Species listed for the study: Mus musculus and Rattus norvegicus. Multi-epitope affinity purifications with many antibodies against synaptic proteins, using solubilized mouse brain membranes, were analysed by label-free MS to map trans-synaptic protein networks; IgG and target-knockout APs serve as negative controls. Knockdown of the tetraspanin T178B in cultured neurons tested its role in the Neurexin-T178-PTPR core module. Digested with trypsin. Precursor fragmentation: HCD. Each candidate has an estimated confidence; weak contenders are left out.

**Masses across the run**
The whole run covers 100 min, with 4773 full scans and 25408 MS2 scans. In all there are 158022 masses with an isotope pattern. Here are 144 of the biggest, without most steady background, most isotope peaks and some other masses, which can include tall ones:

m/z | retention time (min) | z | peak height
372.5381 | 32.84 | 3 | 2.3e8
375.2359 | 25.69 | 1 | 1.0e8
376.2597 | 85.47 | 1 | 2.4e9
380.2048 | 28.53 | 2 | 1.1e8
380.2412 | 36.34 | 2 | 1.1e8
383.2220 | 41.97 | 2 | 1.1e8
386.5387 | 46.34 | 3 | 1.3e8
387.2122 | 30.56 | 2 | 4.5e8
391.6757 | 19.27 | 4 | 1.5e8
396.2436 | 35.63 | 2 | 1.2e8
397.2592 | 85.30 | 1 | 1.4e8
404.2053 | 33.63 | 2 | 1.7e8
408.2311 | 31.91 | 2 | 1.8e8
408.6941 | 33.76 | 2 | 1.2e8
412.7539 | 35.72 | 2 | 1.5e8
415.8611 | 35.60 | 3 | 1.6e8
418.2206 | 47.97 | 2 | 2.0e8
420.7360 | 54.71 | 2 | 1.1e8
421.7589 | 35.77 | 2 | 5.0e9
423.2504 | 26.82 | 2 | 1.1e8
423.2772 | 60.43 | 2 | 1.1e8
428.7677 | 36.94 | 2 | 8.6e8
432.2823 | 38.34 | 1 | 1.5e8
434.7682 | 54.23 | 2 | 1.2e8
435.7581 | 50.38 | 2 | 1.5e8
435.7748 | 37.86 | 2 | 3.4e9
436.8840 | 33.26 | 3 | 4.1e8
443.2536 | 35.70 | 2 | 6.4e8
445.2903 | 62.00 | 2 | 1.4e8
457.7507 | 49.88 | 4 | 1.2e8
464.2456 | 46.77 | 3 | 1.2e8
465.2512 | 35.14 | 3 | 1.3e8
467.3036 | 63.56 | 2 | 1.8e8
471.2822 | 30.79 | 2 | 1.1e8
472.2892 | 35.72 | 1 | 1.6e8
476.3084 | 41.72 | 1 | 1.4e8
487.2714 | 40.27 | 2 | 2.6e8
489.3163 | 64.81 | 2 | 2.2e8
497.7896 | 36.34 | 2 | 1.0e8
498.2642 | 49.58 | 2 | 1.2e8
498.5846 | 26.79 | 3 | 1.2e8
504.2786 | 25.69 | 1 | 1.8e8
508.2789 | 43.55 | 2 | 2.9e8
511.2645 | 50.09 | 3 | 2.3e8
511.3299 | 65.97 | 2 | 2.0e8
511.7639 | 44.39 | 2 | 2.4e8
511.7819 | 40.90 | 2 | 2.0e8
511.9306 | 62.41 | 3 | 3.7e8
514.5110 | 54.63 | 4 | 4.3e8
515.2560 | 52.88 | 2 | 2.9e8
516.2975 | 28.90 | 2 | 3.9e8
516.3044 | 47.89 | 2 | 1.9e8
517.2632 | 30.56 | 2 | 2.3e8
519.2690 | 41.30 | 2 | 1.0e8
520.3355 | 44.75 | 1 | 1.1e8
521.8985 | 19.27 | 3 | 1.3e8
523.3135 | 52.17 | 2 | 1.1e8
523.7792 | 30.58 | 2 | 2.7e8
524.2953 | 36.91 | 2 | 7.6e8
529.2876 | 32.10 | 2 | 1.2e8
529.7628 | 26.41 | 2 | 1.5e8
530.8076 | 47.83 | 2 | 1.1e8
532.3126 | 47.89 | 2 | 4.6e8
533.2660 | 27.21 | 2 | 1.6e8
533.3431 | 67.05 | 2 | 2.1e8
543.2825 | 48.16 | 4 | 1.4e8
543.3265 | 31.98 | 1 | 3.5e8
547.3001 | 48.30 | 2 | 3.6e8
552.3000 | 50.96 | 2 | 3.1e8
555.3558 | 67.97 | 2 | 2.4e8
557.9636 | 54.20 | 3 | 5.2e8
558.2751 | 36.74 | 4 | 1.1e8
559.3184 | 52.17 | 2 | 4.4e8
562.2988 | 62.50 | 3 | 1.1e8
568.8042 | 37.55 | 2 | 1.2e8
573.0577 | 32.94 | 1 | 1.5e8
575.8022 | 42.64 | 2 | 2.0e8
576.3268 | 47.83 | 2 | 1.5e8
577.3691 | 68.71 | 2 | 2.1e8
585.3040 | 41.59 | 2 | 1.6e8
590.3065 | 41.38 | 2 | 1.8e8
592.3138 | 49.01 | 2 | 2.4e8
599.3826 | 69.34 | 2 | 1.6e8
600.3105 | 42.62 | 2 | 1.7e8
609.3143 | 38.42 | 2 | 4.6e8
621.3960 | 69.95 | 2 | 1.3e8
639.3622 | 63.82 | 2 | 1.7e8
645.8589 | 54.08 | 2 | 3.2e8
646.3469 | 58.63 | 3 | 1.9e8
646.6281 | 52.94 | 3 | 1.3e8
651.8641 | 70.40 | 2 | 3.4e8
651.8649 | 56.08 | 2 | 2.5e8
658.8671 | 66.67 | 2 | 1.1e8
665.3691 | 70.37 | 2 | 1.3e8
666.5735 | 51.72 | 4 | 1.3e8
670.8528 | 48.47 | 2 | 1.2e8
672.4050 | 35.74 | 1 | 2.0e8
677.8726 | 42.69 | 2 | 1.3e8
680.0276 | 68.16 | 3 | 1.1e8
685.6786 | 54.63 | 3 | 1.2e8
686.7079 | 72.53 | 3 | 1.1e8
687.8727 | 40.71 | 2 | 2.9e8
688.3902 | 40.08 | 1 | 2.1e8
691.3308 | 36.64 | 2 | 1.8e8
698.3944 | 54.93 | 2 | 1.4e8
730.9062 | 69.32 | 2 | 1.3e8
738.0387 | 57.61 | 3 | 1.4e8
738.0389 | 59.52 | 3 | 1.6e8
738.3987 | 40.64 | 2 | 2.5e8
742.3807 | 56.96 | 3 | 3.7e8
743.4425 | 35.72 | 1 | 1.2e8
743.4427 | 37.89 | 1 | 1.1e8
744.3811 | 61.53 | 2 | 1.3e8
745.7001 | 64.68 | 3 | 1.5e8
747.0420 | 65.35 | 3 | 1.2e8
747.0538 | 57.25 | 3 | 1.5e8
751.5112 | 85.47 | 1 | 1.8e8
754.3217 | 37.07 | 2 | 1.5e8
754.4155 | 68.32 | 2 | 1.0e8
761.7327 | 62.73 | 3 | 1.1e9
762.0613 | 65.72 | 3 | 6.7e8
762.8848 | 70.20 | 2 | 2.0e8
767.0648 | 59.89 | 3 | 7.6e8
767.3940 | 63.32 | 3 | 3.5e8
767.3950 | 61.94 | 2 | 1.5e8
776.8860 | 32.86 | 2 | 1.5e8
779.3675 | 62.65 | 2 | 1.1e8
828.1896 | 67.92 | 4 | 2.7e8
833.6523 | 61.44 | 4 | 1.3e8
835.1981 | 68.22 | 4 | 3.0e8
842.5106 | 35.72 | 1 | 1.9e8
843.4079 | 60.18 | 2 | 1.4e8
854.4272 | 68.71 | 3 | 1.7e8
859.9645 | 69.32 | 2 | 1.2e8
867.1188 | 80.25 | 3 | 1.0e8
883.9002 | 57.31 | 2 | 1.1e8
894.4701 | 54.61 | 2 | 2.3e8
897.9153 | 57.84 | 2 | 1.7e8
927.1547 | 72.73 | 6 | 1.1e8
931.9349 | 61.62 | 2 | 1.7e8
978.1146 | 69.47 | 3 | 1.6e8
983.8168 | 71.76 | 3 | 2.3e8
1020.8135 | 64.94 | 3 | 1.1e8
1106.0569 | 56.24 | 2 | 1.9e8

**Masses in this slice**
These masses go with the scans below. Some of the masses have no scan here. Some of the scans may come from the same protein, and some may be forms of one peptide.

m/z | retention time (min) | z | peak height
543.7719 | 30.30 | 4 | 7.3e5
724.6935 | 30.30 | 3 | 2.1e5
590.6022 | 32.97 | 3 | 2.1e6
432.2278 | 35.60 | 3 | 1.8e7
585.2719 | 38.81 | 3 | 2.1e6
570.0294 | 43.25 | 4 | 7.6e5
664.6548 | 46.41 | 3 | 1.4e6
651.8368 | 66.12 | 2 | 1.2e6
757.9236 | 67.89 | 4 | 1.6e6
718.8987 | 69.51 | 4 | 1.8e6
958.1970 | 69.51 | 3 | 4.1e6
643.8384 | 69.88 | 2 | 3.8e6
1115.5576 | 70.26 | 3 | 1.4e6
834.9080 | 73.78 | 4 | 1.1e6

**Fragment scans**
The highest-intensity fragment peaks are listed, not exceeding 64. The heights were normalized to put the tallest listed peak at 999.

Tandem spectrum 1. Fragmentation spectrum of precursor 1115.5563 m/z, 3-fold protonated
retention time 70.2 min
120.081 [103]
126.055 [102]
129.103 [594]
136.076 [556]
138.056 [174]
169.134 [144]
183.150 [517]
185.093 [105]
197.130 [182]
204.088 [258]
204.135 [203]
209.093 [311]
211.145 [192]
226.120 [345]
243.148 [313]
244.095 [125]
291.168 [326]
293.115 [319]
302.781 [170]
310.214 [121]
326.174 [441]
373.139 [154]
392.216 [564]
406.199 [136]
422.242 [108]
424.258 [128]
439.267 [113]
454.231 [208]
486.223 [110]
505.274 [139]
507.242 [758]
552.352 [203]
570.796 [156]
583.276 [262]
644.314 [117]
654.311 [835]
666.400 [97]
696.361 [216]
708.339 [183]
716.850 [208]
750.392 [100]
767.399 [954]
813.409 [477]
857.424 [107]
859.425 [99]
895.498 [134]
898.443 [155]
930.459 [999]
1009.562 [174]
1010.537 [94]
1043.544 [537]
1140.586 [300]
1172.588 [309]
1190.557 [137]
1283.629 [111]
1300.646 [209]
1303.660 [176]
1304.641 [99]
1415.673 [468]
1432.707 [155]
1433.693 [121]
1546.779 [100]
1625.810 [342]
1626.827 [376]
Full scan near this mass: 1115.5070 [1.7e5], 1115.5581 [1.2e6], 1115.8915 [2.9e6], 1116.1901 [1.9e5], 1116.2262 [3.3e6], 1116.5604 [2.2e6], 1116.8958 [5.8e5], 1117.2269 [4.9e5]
Ion assignments: y2 +GK = 204.135 | y3 +S = 291.168 | y4 +T = 392.216 | y5 +D = 507.242 | y6 +F = 654.311 | y7 +L = 767.399 | y8 +Y = 930.459 | y9 +L = 1043.544 | y10 +E = 1172.588 | y11 +Q = 1300.646 | y12 +D = 1415.673 | y12++ = 708.339 | y14 +PI = 1625.810 | y14++ = 813.409 | b2 +NK = 243.148 | b4 +PV = 439.267 | b5 +L = 552.352 | b6 +N = 666.400 | b8 +TQ = 895.498 | b9++ +N = 505.274 | b10 +M = 1140.586 | b10++ = 570.796 | b11 +Y = 1303.660 | b12++ +E = 716.850 | y1-H2O = 129.103 | y11-NH3 = 1283.629 | b2-NH3 = 226.120 | b4-NH3 = 422.242 | int(PV-CO) = 169.134 | int(PI-CO) = 183.150 | int(SP) = 185.093 | int(PV) = 197.130 | int(PI) = 211.145 | int(DQ) = 244.095 | int(YE) = 293.115 | int(PVL) = 310.214 | int(PID) = 326.174 | int(DQE) = 373.139 | int(YEL) = 406.199 | int(PVLN) = 424.258 | int(PIDQ) = 454.231 | int(IDQE) = 486.223 | int(PIDQE) = 583.276 | int(PIDQEL) = 696.361 | immonium F = 120.081 | immonium Y = 136.076 | y14 isotope = 1626.827
Proposed peptide: NKPVLNTQNMYELSSPIDQELYLFDTSGK, confident, 99%
Protein: Teneurin transmembrane protein 4 (Tenm4, A0ABK0LJN5, Rattus norvegicus)

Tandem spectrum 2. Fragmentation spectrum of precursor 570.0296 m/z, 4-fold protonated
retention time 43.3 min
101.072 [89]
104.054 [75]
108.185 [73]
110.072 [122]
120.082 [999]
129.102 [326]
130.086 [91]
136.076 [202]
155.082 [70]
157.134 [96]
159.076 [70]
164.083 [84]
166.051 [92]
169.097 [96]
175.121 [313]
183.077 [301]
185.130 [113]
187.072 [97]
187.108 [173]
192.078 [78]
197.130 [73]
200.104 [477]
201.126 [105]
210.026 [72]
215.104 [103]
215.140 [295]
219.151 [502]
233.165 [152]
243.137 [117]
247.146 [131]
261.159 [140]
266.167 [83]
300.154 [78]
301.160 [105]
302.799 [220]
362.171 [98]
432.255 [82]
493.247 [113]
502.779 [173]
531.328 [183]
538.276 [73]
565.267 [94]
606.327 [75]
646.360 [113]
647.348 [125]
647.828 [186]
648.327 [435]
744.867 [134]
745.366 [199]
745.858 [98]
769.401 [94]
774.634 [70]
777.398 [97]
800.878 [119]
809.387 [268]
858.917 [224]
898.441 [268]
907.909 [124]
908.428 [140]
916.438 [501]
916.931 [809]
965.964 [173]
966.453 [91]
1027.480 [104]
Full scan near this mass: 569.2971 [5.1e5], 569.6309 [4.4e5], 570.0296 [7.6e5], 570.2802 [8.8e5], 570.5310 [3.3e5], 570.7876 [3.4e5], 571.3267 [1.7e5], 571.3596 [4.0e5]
Ion assignments: y1 +R = 175.121 | y3 +KE = 432.255 | y4 +V = 531.328 | y4++ = 266.167 | y5 +D = 646.360 | y6 +M = 777.398 | y12++ = 744.867 | y13++ +E = 809.387 | y14++ +V = 858.917 | y15++ +D = 916.438 | y16++ +V = 965.964 | b2 +AQ = 200.104 | y13-NH3++ = 800.878 | y15-NH3++ = 907.909 | b2-NH3 = 183.077 | int(FVD) = 362.171 | immonium Q = 101.072 | immonium M = 104.054 | immonium F = 120.082 | y12++ isotope = 745.366 | y15++ isotope = 916.931
Proposed peptide: AQFVDVEEREPEAMDVKER, confident, 99%
Protein: Teneurin transmembrane protein 4 (Tenm4, A0ABK0LJN5, Rattus norvegicus)
Another precursor seems to contribute: LEEYLGSMAK/2 at m/z 570.79, with b2 = 243.137 | y5 = 493.247 | b5 = 648.327 | y7 = 769.401 | y8 = 898.441 | y9 = 1027.480

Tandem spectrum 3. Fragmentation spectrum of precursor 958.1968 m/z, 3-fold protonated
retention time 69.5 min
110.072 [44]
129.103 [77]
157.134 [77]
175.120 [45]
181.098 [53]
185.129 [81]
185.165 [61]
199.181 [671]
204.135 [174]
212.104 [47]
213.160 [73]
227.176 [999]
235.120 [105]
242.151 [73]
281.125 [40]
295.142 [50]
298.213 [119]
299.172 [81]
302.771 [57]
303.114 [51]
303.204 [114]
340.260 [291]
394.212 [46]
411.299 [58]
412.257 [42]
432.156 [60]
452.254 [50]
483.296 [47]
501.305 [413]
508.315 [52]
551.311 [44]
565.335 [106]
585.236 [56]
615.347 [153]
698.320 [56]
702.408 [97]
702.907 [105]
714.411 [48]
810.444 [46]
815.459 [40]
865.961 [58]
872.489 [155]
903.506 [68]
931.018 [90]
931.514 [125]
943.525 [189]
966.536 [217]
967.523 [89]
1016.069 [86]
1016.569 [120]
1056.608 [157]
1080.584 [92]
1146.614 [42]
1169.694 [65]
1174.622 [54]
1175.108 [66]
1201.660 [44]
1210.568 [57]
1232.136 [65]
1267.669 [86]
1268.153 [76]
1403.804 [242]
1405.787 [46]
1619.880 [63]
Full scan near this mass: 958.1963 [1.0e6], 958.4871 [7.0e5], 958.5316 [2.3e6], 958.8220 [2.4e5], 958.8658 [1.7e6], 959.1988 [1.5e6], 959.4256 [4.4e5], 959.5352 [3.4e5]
Ion assignments: y2 +GK = 204.135 | y3 +V = 303.204 | y5 +PT = 501.305 | y6 +N = 615.347 | y7 +V = 714.411 | y8 +T = 815.459 | y9 +G = 872.489 | y10 +A = 943.525 | y11 +L = 1056.608 | y12 +L = 1169.694 | y14 +PH = 1403.804 | y14++ = 702.408 | y16 +SE = 1619.880 | y16++ = 810.444 | y18++ +LQ = 931.018 | y19++ +A = 966.536 | y20++ +V = 1016.069 | y21++ +E = 1080.584 | y23++ +GM = 1174.622 | b2 +LL = 227.176 | b3 +L = 340.260 | b4 +A = 411.299 | y1-H2O = 129.103 | y5-H2O = 483.296 | y5-H2O++ = 242.151 | y6-H2O++ = 299.172 | y17-NH3++ = 865.961 | b5-NH3 = 508.315 | b6-NH3 = 565.335 | a2 = 199.181 | int(LA-CO) = 157.134 | int(LA) = 185.129 | int(NP) = 212.104 | int(PH) = 235.120 | int(LLA) = 298.213 | int(NGM) = 303.114 | int(LLAN) = 412.257 | int(NGME) = 432.156 | immonium H = 110.072 | y14++ isotope = 702.907 | y18++ isotope = 931.514 | y20++ isotope = 1016.569
Proposed peptide: LLLANGMEVALQSEPHLLAGTVNPTVGK, confident, 99%
Protein: Teneurin transmembrane protein 4 (Tenm4, A0ABK0LJN5, Rattus norvegicus)

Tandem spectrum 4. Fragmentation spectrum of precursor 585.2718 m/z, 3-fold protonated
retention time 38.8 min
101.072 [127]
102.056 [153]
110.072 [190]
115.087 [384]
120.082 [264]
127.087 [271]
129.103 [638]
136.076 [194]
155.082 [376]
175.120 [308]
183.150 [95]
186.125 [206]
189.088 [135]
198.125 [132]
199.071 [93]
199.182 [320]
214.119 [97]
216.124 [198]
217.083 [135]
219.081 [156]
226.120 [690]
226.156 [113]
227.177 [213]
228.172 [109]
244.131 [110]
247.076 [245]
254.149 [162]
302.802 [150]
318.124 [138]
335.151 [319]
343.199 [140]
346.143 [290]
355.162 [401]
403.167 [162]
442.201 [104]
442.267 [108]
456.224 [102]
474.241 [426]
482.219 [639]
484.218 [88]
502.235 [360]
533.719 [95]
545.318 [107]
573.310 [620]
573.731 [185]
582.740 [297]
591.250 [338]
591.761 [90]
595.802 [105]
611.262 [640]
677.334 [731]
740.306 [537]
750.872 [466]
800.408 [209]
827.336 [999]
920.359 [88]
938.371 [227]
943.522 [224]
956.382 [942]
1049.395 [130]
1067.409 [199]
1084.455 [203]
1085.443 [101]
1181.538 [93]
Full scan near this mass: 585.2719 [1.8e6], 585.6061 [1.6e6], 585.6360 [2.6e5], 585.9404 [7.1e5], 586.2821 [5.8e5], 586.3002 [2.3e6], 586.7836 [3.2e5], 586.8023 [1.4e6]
Ion assignments: y1 +R = 175.120 | y2 +C[+57.0215] = 335.151 | y3 +F = 482.219 | y4 +E = 611.262 | y5 +E = 740.306 | y6 +S = 827.336 | y7 +E = 956.382 | y9++ +PQ = 591.250 | b2 +VK = 228.172 | b3 +D = 343.199 | b4 +M = 474.241 | b5 +V = 573.310 | y2-NH3 = 318.124 | y7-H2O = 938.371 | y8-NH3 = 1067.409 | y8-H2O++ = 533.719 | y9-NH3++ = 582.740 | b4-H2O = 456.224 | int(ES-CO) = 189.088 | int(PQ-CO) = 198.125 | int(ES-H2O) = 199.071 | int(ES) = 217.083 | int(DM-CO) = 219.081 | int(PQ) = 226.120 | int(KD) = 244.131 | int(DM) = 247.076 | int(DMV) = 346.143 | int(PQE) = 355.162 | immonium Q = 101.072 | immonium E = 102.056 | immonium F = 120.082
Proposed peptide: VKDMVPQESEEFC[+57.0215]R, confident, 99%
Protein: Teneurin transmembrane protein 4 (Tenm4, A0ABK0LJN5, Rattus norvegicus)

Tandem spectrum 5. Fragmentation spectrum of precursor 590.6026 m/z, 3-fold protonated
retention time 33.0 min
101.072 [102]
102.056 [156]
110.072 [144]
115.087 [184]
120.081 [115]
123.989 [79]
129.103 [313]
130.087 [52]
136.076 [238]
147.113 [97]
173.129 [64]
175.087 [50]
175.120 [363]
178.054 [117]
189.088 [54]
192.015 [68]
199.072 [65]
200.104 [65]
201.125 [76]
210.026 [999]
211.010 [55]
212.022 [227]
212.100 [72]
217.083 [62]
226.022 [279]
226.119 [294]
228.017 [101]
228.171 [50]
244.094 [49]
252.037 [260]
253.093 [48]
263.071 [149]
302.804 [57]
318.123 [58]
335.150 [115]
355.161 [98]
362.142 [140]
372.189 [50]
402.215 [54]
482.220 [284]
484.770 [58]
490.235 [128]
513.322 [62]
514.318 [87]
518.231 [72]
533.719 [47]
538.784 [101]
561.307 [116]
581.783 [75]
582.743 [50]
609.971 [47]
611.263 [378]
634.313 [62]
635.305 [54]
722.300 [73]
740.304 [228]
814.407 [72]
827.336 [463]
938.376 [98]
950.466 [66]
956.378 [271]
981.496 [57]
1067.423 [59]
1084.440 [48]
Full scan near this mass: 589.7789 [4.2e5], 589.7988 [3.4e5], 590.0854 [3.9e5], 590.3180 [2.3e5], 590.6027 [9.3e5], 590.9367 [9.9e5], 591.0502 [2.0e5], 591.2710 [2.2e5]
Against scan 4, this peptide measures about 15.99 Da heavier. Shared peaks include that scan's b2, y1, y2, y3, y4, y5, y6 and y7. Shifted by that mass: that scan's b4 to 490.235.
Ion assignments: y1 +R = 175.120 | y2 +C[+57.0215] = 335.150 | y3 +F = 482.220 | y4 +E = 611.263 | y5 +E = 740.304 | y6 +S = 827.336 | y7 +E = 956.378 | y8 +Q = 1084.440 | b2 +VK = 228.171 | b4 +DM[+15.9949] = 490.235 | b7 +VPQ = 814.407 | y2-NH3 = 318.123 | y5-H2O = 722.300 | y5-NH3++ = 362.142 | y7-H2O = 938.376 | y8-H2O++ = 533.719 | int(PQE) = 355.161 | immonium Q = 101.072 | immonium E = 102.056 | immonium F = 120.081
Proposed peptide: VKDM[+15.9949]VPQESEEFC[+57.0215]R, confident, 99%
Protein: Teneurin transmembrane protein 4 (Tenm4, A0ABK0LJN5, Rattus norvegicus)

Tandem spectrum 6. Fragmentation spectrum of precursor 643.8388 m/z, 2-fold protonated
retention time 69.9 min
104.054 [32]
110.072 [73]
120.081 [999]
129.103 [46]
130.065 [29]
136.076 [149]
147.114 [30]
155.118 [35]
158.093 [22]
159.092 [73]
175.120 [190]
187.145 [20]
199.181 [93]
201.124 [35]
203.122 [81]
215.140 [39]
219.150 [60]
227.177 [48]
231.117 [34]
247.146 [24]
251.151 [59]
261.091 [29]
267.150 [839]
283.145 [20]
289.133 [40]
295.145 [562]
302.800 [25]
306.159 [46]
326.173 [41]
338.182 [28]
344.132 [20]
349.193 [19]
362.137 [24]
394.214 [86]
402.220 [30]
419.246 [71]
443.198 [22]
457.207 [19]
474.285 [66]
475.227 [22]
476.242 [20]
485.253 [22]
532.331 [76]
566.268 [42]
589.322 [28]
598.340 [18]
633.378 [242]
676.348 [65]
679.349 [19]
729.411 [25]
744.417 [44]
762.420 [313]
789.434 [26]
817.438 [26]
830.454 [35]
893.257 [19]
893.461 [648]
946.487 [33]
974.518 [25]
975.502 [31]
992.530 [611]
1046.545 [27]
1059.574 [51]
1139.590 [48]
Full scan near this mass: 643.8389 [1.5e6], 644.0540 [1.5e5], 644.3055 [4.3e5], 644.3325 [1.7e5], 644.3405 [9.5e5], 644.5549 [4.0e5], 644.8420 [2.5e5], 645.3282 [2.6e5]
Ion assignments: y1 +R = 175.120 | y2 +M = 306.159 | y3 +I = 419.246 | y4 +I = 532.331 | y5 +T = 633.378 | y6 +E = 762.420 | y7 +M = 893.461 | y8 +V = 992.530 | y9 +F = 1139.590 | b2 +FF = 295.145 | b3 +V = 394.214 | y1-NH3 = 158.093 | y2-NH3 = 289.133 | y3-NH3 = 402.220 | y6-H2O = 744.417 | y8-H2O = 974.518 | y8-NH3 = 975.502 | a2 = 267.150 | int(TI-CO) = 187.145 | int(II-CO) = 199.181 | int(VM-CO) = 203.122 | int(TI) = 215.140 | int(FV-CO) = 219.150 | int(II) = 227.177 | int(VM) = 231.117 | int(FV) = 247.146 | int(ME) = 261.091 | int(MET) = 362.137 | int(METI) = 475.227 | immonium M = 104.054 | immonium F = 120.081
Proposed peptide: FFVMETIIMR, confident, 99%
Protein: Teneurin transmembrane protein 4 (Tenm4, A0ABK0LJN5, Rattus norvegicus)

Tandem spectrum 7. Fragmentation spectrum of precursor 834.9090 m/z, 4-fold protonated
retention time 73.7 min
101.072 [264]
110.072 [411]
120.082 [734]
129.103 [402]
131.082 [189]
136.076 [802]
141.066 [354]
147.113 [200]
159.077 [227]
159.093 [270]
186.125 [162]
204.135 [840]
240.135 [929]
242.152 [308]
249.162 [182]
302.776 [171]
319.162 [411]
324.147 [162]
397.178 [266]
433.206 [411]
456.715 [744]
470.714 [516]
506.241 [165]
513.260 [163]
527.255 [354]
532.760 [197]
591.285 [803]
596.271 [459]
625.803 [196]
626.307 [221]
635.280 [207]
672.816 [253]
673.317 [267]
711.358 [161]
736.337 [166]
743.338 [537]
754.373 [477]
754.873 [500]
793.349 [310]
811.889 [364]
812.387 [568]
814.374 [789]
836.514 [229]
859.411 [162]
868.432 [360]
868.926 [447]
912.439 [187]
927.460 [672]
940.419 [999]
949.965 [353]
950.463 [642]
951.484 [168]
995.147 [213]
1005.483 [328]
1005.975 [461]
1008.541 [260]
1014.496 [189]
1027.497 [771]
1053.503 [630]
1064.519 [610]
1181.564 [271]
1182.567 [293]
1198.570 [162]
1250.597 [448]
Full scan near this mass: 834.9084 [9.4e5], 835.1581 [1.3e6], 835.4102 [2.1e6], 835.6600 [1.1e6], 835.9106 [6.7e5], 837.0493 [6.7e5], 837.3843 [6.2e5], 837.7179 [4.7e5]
Ion assignments: y1 +K = 147.113 | y2 +G = 204.135 | y3 +D = 319.162 | y4 +N = 433.206 | y5 +Y = 596.271 | y6 +F = 743.338 | y7 +A = 814.374 | y8 +L = 927.460 | y9 +H = 1064.519 | y9++ = 532.760 | y10 +W = 1250.597 | y10++ = 625.803 | y13++ +SGI = 754.373 | y14++ +D = 811.889 | y15++ +L = 868.432 | y16++ +Y = 949.965 | b2 +GT = 159.077 | y1-H2O = 129.103 | y2-H2O = 186.125 | y17-NH3++ = 1005.483 | b2-H2O = 141.066 | b3-H2O = 240.135 | a2 = 131.082 | int(IQ) = 242.152 | int(WH) = 324.147 | int(PPSSH) = 506.241 | int(PPSSHE) = 635.280 | immonium Q = 101.072 | immonium H = 110.072 | immonium F = 120.082 | immonium Y = 136.076 | immonium W = 159.093 | y10++ isotope = 626.307 | y13++ isotope = 754.873 | y14++ isotope = 812.387 | y15++ isotope = 868.926 | y16++ isotope = 950.463
Proposed peptide: GTVPPSSHETGFIQYLDSGIWHLAFYNDGK, confident, 99%
Protein: Teneurin transmembrane protein 4 (Tenm4, A0ABK0LJN5, Rattus norvegicus)

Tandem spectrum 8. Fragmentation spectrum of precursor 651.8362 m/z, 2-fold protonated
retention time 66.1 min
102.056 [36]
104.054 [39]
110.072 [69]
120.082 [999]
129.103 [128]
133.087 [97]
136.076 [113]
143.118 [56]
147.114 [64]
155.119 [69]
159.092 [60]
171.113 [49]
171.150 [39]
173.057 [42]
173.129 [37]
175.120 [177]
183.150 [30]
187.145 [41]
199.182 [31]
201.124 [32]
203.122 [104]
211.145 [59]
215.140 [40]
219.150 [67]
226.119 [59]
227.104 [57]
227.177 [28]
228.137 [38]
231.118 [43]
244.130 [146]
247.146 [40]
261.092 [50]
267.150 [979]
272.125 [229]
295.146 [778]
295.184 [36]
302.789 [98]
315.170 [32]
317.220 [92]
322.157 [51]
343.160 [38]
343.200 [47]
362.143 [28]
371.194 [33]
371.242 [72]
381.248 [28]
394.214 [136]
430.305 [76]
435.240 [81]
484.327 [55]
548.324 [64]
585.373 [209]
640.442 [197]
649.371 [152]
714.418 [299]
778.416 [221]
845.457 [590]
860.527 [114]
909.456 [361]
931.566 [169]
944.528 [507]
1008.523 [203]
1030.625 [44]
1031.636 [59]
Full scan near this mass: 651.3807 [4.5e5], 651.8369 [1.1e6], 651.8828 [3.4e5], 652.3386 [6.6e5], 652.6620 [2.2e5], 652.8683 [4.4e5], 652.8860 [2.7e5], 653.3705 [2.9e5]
Relative to scan 6, this peptide measures about 15.99 Da heavier. Shared peaks include that scan's b2, b3 and y1. Shifted by that mass: scan 6's y2 to 322.157, y3 to 435.240, y4 to 548.324, y5 to 649.371, y6 to 778.416.
Ion assignments: y1 +R = 175.120 | y2 +M[+15.9949] = 322.157 | y3 +I = 435.240 | y4 +I = 548.324 | y5 +T = 649.371 | y6 +E = 778.416 | y7 +M = 909.456 | y8 +V = 1008.523 | b2 +FF = 295.146 | b3 +V = 394.214 | y3-CH4SO = 371.242 | y4-CH4SO = 484.327 | y5-CH4SO = 585.373 | y6-CH4SO = 714.418 | y7-CH4SO = 845.457 | y8-CH4SO = 944.528 | a2 = 267.150 | int(TI-CO) = 187.145 | int(II-CO) = 199.182 | int(VM-CO) = 203.122 | int(TI) = 215.140 | int(FV-CO) = 219.150 | int(II) = 227.177 | int(VM) = 231.118 | int(FV) = 247.146 | int(ME) = 261.092 | immonium E = 102.056 | immonium M = 104.054 | immonium F = 120.082
Proposed peptide: FFVMETIIM[+15.9949]R, confident, 99%
Protein: Teneurin transmembrane protein 4 (Tenm4, A0ABK0LJN5, Rattus norvegicus)

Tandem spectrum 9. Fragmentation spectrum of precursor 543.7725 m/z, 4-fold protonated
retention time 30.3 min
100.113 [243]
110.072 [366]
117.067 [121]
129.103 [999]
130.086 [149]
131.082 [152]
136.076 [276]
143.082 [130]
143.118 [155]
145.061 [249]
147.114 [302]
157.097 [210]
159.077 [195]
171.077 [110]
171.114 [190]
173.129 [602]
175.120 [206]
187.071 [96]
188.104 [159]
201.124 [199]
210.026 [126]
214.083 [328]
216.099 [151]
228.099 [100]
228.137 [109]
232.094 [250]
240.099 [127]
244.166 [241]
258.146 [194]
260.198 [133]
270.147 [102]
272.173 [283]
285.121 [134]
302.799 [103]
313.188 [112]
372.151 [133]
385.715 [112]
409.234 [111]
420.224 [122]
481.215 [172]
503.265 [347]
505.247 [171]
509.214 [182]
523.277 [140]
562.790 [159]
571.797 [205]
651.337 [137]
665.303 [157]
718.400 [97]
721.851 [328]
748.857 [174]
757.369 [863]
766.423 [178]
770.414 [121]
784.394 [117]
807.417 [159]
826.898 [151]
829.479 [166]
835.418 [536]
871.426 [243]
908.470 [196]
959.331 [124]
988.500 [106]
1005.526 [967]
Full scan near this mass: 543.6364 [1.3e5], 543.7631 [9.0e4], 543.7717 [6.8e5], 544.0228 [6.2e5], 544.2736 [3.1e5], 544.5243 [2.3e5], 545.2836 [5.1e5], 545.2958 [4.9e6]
Ion assignments: y1 +R = 175.120 | y2 +P = 272.173 | y3 +H = 409.234 | y4 +N = 523.277 | y5 +Q = 651.337 | y8 +SGL = 908.470 | y9 +P = 1005.526 | y9++ = 503.265 | y10++ +H = 571.797 | y13++ +AND = 721.851 | y14++ +A = 757.369 | y14+++ = 505.247 | y16++ +GV = 835.418 | b2 +SG = 145.061 | b3 +S = 232.094 | y9-NH3 = 988.500 | y10-H2O++ = 562.790 | y14-NH3++ = 748.857 | y16-NH3++ = 826.898 | b3-H2O = 214.083 | b4-H2O = 285.121 | b5-H2O = 372.151 | a2 = 117.067 | int(GV-CO) = 129.103 | int(SA-CO) = 131.082 | int(AA) = 143.082 | int(LG-CO) = 143.118 | int(GV) = 157.097 | int(SA) = 159.077 | int(LG) = 171.114 | int(SL-CO) = 173.129 | int(SL) = 201.124 | int(GSA) = 216.099 | int(GVA) = 228.137 | int(SLG) = 258.146 | immonium H = 110.072
Proposed peptide: SGSASLGVAANDHPSGLQNHPR, confident, 99%
Protein: Teneurin transmembrane protein 4 (Tenm4, A0ABK0LJN5, Rattus norvegicus)

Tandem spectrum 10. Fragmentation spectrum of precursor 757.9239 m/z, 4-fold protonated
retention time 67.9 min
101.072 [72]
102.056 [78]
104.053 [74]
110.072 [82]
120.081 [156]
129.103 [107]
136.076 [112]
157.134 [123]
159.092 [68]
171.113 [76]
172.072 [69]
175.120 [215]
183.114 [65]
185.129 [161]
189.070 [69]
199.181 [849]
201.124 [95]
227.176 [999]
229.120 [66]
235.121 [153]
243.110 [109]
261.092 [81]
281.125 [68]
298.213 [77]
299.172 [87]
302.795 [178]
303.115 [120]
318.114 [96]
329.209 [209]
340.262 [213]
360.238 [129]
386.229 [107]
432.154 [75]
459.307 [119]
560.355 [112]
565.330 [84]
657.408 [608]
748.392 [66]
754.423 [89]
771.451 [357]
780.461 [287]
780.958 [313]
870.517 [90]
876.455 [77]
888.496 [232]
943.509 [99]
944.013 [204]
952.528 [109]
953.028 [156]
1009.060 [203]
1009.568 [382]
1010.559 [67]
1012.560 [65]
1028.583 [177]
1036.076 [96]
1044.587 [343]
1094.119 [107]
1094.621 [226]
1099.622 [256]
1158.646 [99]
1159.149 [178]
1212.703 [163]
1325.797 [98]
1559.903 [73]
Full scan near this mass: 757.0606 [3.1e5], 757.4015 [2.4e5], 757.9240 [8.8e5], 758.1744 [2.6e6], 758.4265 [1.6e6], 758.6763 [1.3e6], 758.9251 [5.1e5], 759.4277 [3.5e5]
Against scan 3, this peptide measures about 156.10 Da heavier. Shared peaks include scan 3's b2 and b3. Shifted by that mass: that scan's y2 to 360.238 (y3 here), y3 to 459.307 (y4 here), y5 to 657.408 (y6 here), y6 to 771.451 (y7 here), y7 to 870.517 (y8 here).
Ion assignments: y1 +R = 175.120 | y3 +GK = 360.238 | y4 +V = 459.307 | y5 +T = 560.355 | y6 +P = 657.408 | y6++ = 329.209 | y7 +N = 771.451 | y7++ = 386.229 | y8 +V = 870.517 | y10 +GT = 1028.583 | y11 +A = 1099.622 | y12 +L = 1212.703 | y13 +L = 1325.797 | y15 +PH = 1559.903 | y15++ = 780.461 | y17++ +SE = 888.496 | y18++ +Q = 952.528 | y19++ +L = 1009.060 | y20++ +A = 1044.587 | y21++ +V = 1094.119 | y22++ +E = 1158.646 | b2 +LL = 227.176 | b3 +L = 340.262 | b10 = 1012.560 | y7-NH3 = 754.423 | y18-H2O++ = 943.509 | y18-NH3++ = 944.013 | y20-NH3++ = 1036.076 | b6-NH3 = 565.330 | a2 = 199.181 | int(LA-CO) = 157.134 | int(VA) = 171.113 | int(NG) = 172.072 | int(TV-H2O) = 183.114 | int(LA) = 185.129 | int(GM) = 189.070 | int(TV) = 201.124 | int(EV) = 229.120 | int(PH) = 235.121 | int(ANG) = 243.110 | int(ME) = 261.092 | int(LLA) = 298.213 | int(LAN) = 299.172 | int(NGM) = 303.115 | int(GME) = 318.114 | int(NGME) = 432.154 | immonium Q = 101.072 | immonium E = 102.056 | immonium M = 104.053 | immonium H = 110.072 | y15++ isotope = 780.958 | y18++ isotope = 953.028 | y19++ isotope = 1009.568 | y21++ isotope = 1094.621 | y22++ isotope = 1159.149
Proposed peptide: LLLANGMEVALQSEPHLLAGTVNPTVGKR, confident, 99%
Protein: Teneurin transmembrane protein 4 (Tenm4, A0ABK0LJN5, Rattus norvegicus)

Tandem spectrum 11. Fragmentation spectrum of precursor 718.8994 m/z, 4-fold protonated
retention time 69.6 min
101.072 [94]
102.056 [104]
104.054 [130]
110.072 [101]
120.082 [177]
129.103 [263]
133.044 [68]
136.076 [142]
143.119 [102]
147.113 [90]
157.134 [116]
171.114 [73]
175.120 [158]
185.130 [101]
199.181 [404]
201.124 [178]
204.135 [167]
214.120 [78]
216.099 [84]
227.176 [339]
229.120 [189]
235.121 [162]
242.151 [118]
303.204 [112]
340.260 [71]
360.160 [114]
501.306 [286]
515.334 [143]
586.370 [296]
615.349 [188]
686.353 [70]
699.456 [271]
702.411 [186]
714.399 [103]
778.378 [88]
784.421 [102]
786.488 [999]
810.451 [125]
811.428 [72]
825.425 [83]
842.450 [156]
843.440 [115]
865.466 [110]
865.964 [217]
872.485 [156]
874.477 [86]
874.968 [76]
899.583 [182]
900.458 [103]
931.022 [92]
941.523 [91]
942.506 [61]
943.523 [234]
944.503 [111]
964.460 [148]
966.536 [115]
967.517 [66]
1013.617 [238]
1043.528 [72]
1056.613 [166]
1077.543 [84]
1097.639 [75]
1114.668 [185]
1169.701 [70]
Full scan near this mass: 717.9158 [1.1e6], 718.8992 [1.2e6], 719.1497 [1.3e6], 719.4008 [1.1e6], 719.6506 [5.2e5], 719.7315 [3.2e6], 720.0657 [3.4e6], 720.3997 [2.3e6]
The same neutral mass as scan 3, at another charge and at about the same time. Shared peaks include scan 3's y9, y10, y11, y12, y14++, y16++, y18++ and y19++.
Ion assignments: y1 +K = 147.113 | y2 +G = 204.135 | y3 +V = 303.204 | y5 +PT = 501.306 | y6 +N = 615.349 | y9 +GTV = 872.485 | y10 +A = 943.523 | y11 +L = 1056.613 | y12 +L = 1169.701 | y14++ +PH = 702.411 | y16++ +SE = 810.451 | y17++ +Q = 874.477 | y18++ +L = 931.022 | y19++ +A = 966.536 | b2 +LL = 227.176 | b3 +L = 340.260 | b8 = 842.450 | b9 +V = 941.523 | y1-H2O = 129.103 | y5-H2O++ = 242.151 | y17-H2O++ = 865.466 | y17-NH3++ = 865.964 | b8-NH3 = 825.425 | b16-H2O++ = 843.440 | a2 = 199.181 | precursor-H2O++++ = 714.399 | int(LA-CO) = 157.134 | int(LA) = 185.130 | int(TV) = 201.124 | int(VN) = 214.120 | int(QS) = 216.099 | int(EV) = 229.120 | int(PH) = 235.121 | int(MEV) = 360.160 | immonium Q = 101.072 | immonium E = 102.056 | immonium M = 104.054 | immonium H = 110.072
Proposed peptide: LLLANGMEVALQSEPHLLAGTVNPTVGK, confident, 99%
Protein: Teneurin transmembrane protein 4 (Tenm4, A0ABK0LJN5, Rattus norvegicus)
Another precursor seems to contribute: GIKNELEC[+57.0215]VTNISLANIIR/3 at m/z 719.73, with b2 = 171.114 | y1 = 175.120 | y4 = 515.334 | y5 = 586.370 | y6 = 699.456 | b7 = 784.421 | y7 = 786.488 | y9 = 1013.617 | b9 = 1043.528 | y10 = 1114.668

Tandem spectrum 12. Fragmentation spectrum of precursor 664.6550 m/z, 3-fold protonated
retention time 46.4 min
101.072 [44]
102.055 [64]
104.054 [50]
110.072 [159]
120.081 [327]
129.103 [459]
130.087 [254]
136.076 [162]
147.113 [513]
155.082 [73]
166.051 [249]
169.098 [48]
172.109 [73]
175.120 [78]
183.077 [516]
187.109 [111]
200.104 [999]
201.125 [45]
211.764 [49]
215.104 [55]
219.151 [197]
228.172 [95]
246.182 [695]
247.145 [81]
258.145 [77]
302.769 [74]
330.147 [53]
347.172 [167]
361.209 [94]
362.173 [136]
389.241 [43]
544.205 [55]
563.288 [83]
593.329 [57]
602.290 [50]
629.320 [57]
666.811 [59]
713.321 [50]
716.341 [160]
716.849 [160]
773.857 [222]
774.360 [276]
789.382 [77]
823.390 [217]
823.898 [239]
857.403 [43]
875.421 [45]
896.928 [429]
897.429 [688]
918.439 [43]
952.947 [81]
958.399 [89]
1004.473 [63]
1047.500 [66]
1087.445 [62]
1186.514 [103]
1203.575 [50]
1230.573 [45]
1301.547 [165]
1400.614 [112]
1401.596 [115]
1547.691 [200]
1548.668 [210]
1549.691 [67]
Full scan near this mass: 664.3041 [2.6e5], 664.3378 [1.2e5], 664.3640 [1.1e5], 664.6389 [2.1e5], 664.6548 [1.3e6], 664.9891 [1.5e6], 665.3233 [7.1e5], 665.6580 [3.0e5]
Against scan 2, the neutral mass is about 285.15 Da lighter. Recurring here: scan 2's b2. Moved by the same mass, divided by the ion's charge: scan 2's y3 to 147.113 (y1 here), y4 to 246.182 (y2 here), y5 to 361.209 (y3 here), y13++ to 666.811 (y11++ here), y14++ to 716.341 (y12++ here).
Ion assignments: y1 +K = 147.113 | y2 +V = 246.182 | y3 +D = 361.209 | y5 +AM = 563.288 | y11++ = 666.811 | y12++ +V = 716.341 | y13++ +D = 773.857 | y14++ +V = 823.390 | y15++ +F = 896.928 | b2 +AQ = 200.104 | b3 +F = 347.172 | b7 = 789.382 | b10 +ERE = 1203.575 | b10++ = 602.290 | y1-H2O = 129.103 | y1-NH3 = 130.087 | y2-H2O = 228.172 | b2-NH3 = 183.077 | b3-NH3 = 330.147 | a2 = 172.109 | int(VD-CO) = 187.109 | int(VD) = 215.104 | int(FV-CO) = 219.151 | int(FV) = 247.145 | int(FVD) = 362.173 | immonium Q = 101.072 | immonium E = 102.055 | immonium M = 104.054 | immonium F = 120.081 | y13++ isotope = 774.360 | y14++ isotope = 823.898 | y15++ isotope = 897.429
Proposed peptide: AQFVDVEEREPEAMDVK, confident, 99%
Protein: Teneurin transmembrane protein 4 (Tenm4, A0ABK0LJN5, Rattus norvegicus)

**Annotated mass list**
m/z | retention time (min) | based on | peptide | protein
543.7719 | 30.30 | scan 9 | SGSASLGVAANDHPSGLQNHPR | Tenm4
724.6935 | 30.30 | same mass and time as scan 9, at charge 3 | SGSASLGVAANDHPSGLQNHPR | Tenm4
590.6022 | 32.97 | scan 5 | VKDM[+15.9949]VPQESEEFC[+57.0215]R | Tenm4
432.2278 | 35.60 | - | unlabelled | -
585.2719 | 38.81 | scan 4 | VKDMVPQESEEFC[+57.0215]R | Tenm4
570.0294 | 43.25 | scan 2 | AQFVDVEEREPEAMDVKER | Tenm4
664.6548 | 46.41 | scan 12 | AQFVDVEEREPEAMDVK | Tenm4
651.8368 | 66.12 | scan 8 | FFVMETIIM[+15.9949]R | Tenm4
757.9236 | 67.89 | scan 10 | LLLANGMEVALQSEPHLLAGTVNPTVGKR | Tenm4
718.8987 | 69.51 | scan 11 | LLLANGMEVALQSEPHLLAGTVNPTVGK | Tenm4
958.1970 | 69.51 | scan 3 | LLLANGMEVALQSEPHLLAGTVNPTVGK | Tenm4
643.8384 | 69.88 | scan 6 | FFVMETIIMR | Tenm4
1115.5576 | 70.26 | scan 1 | NKPVLNTQNMYELSSPIDQELYLFDTSGK | Tenm4
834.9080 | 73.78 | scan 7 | GTVPPSSHETGFIQYLDSGIWHLAFYNDGK | Tenm4

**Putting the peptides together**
- Scans 1, 2, 3, 4, 5, 6, 7, 8, 9, 10, 11 and 12: 9 peptides of Teneurin transmembrane protein 4 (Tenm4, A0ABK0LJN5, Rattus norvegicus). These scans cover residues 13-31, 85-98, 249-270, 614-643, 1088-1097, 1661-1689 and 1865-1893 of its 2864 residues.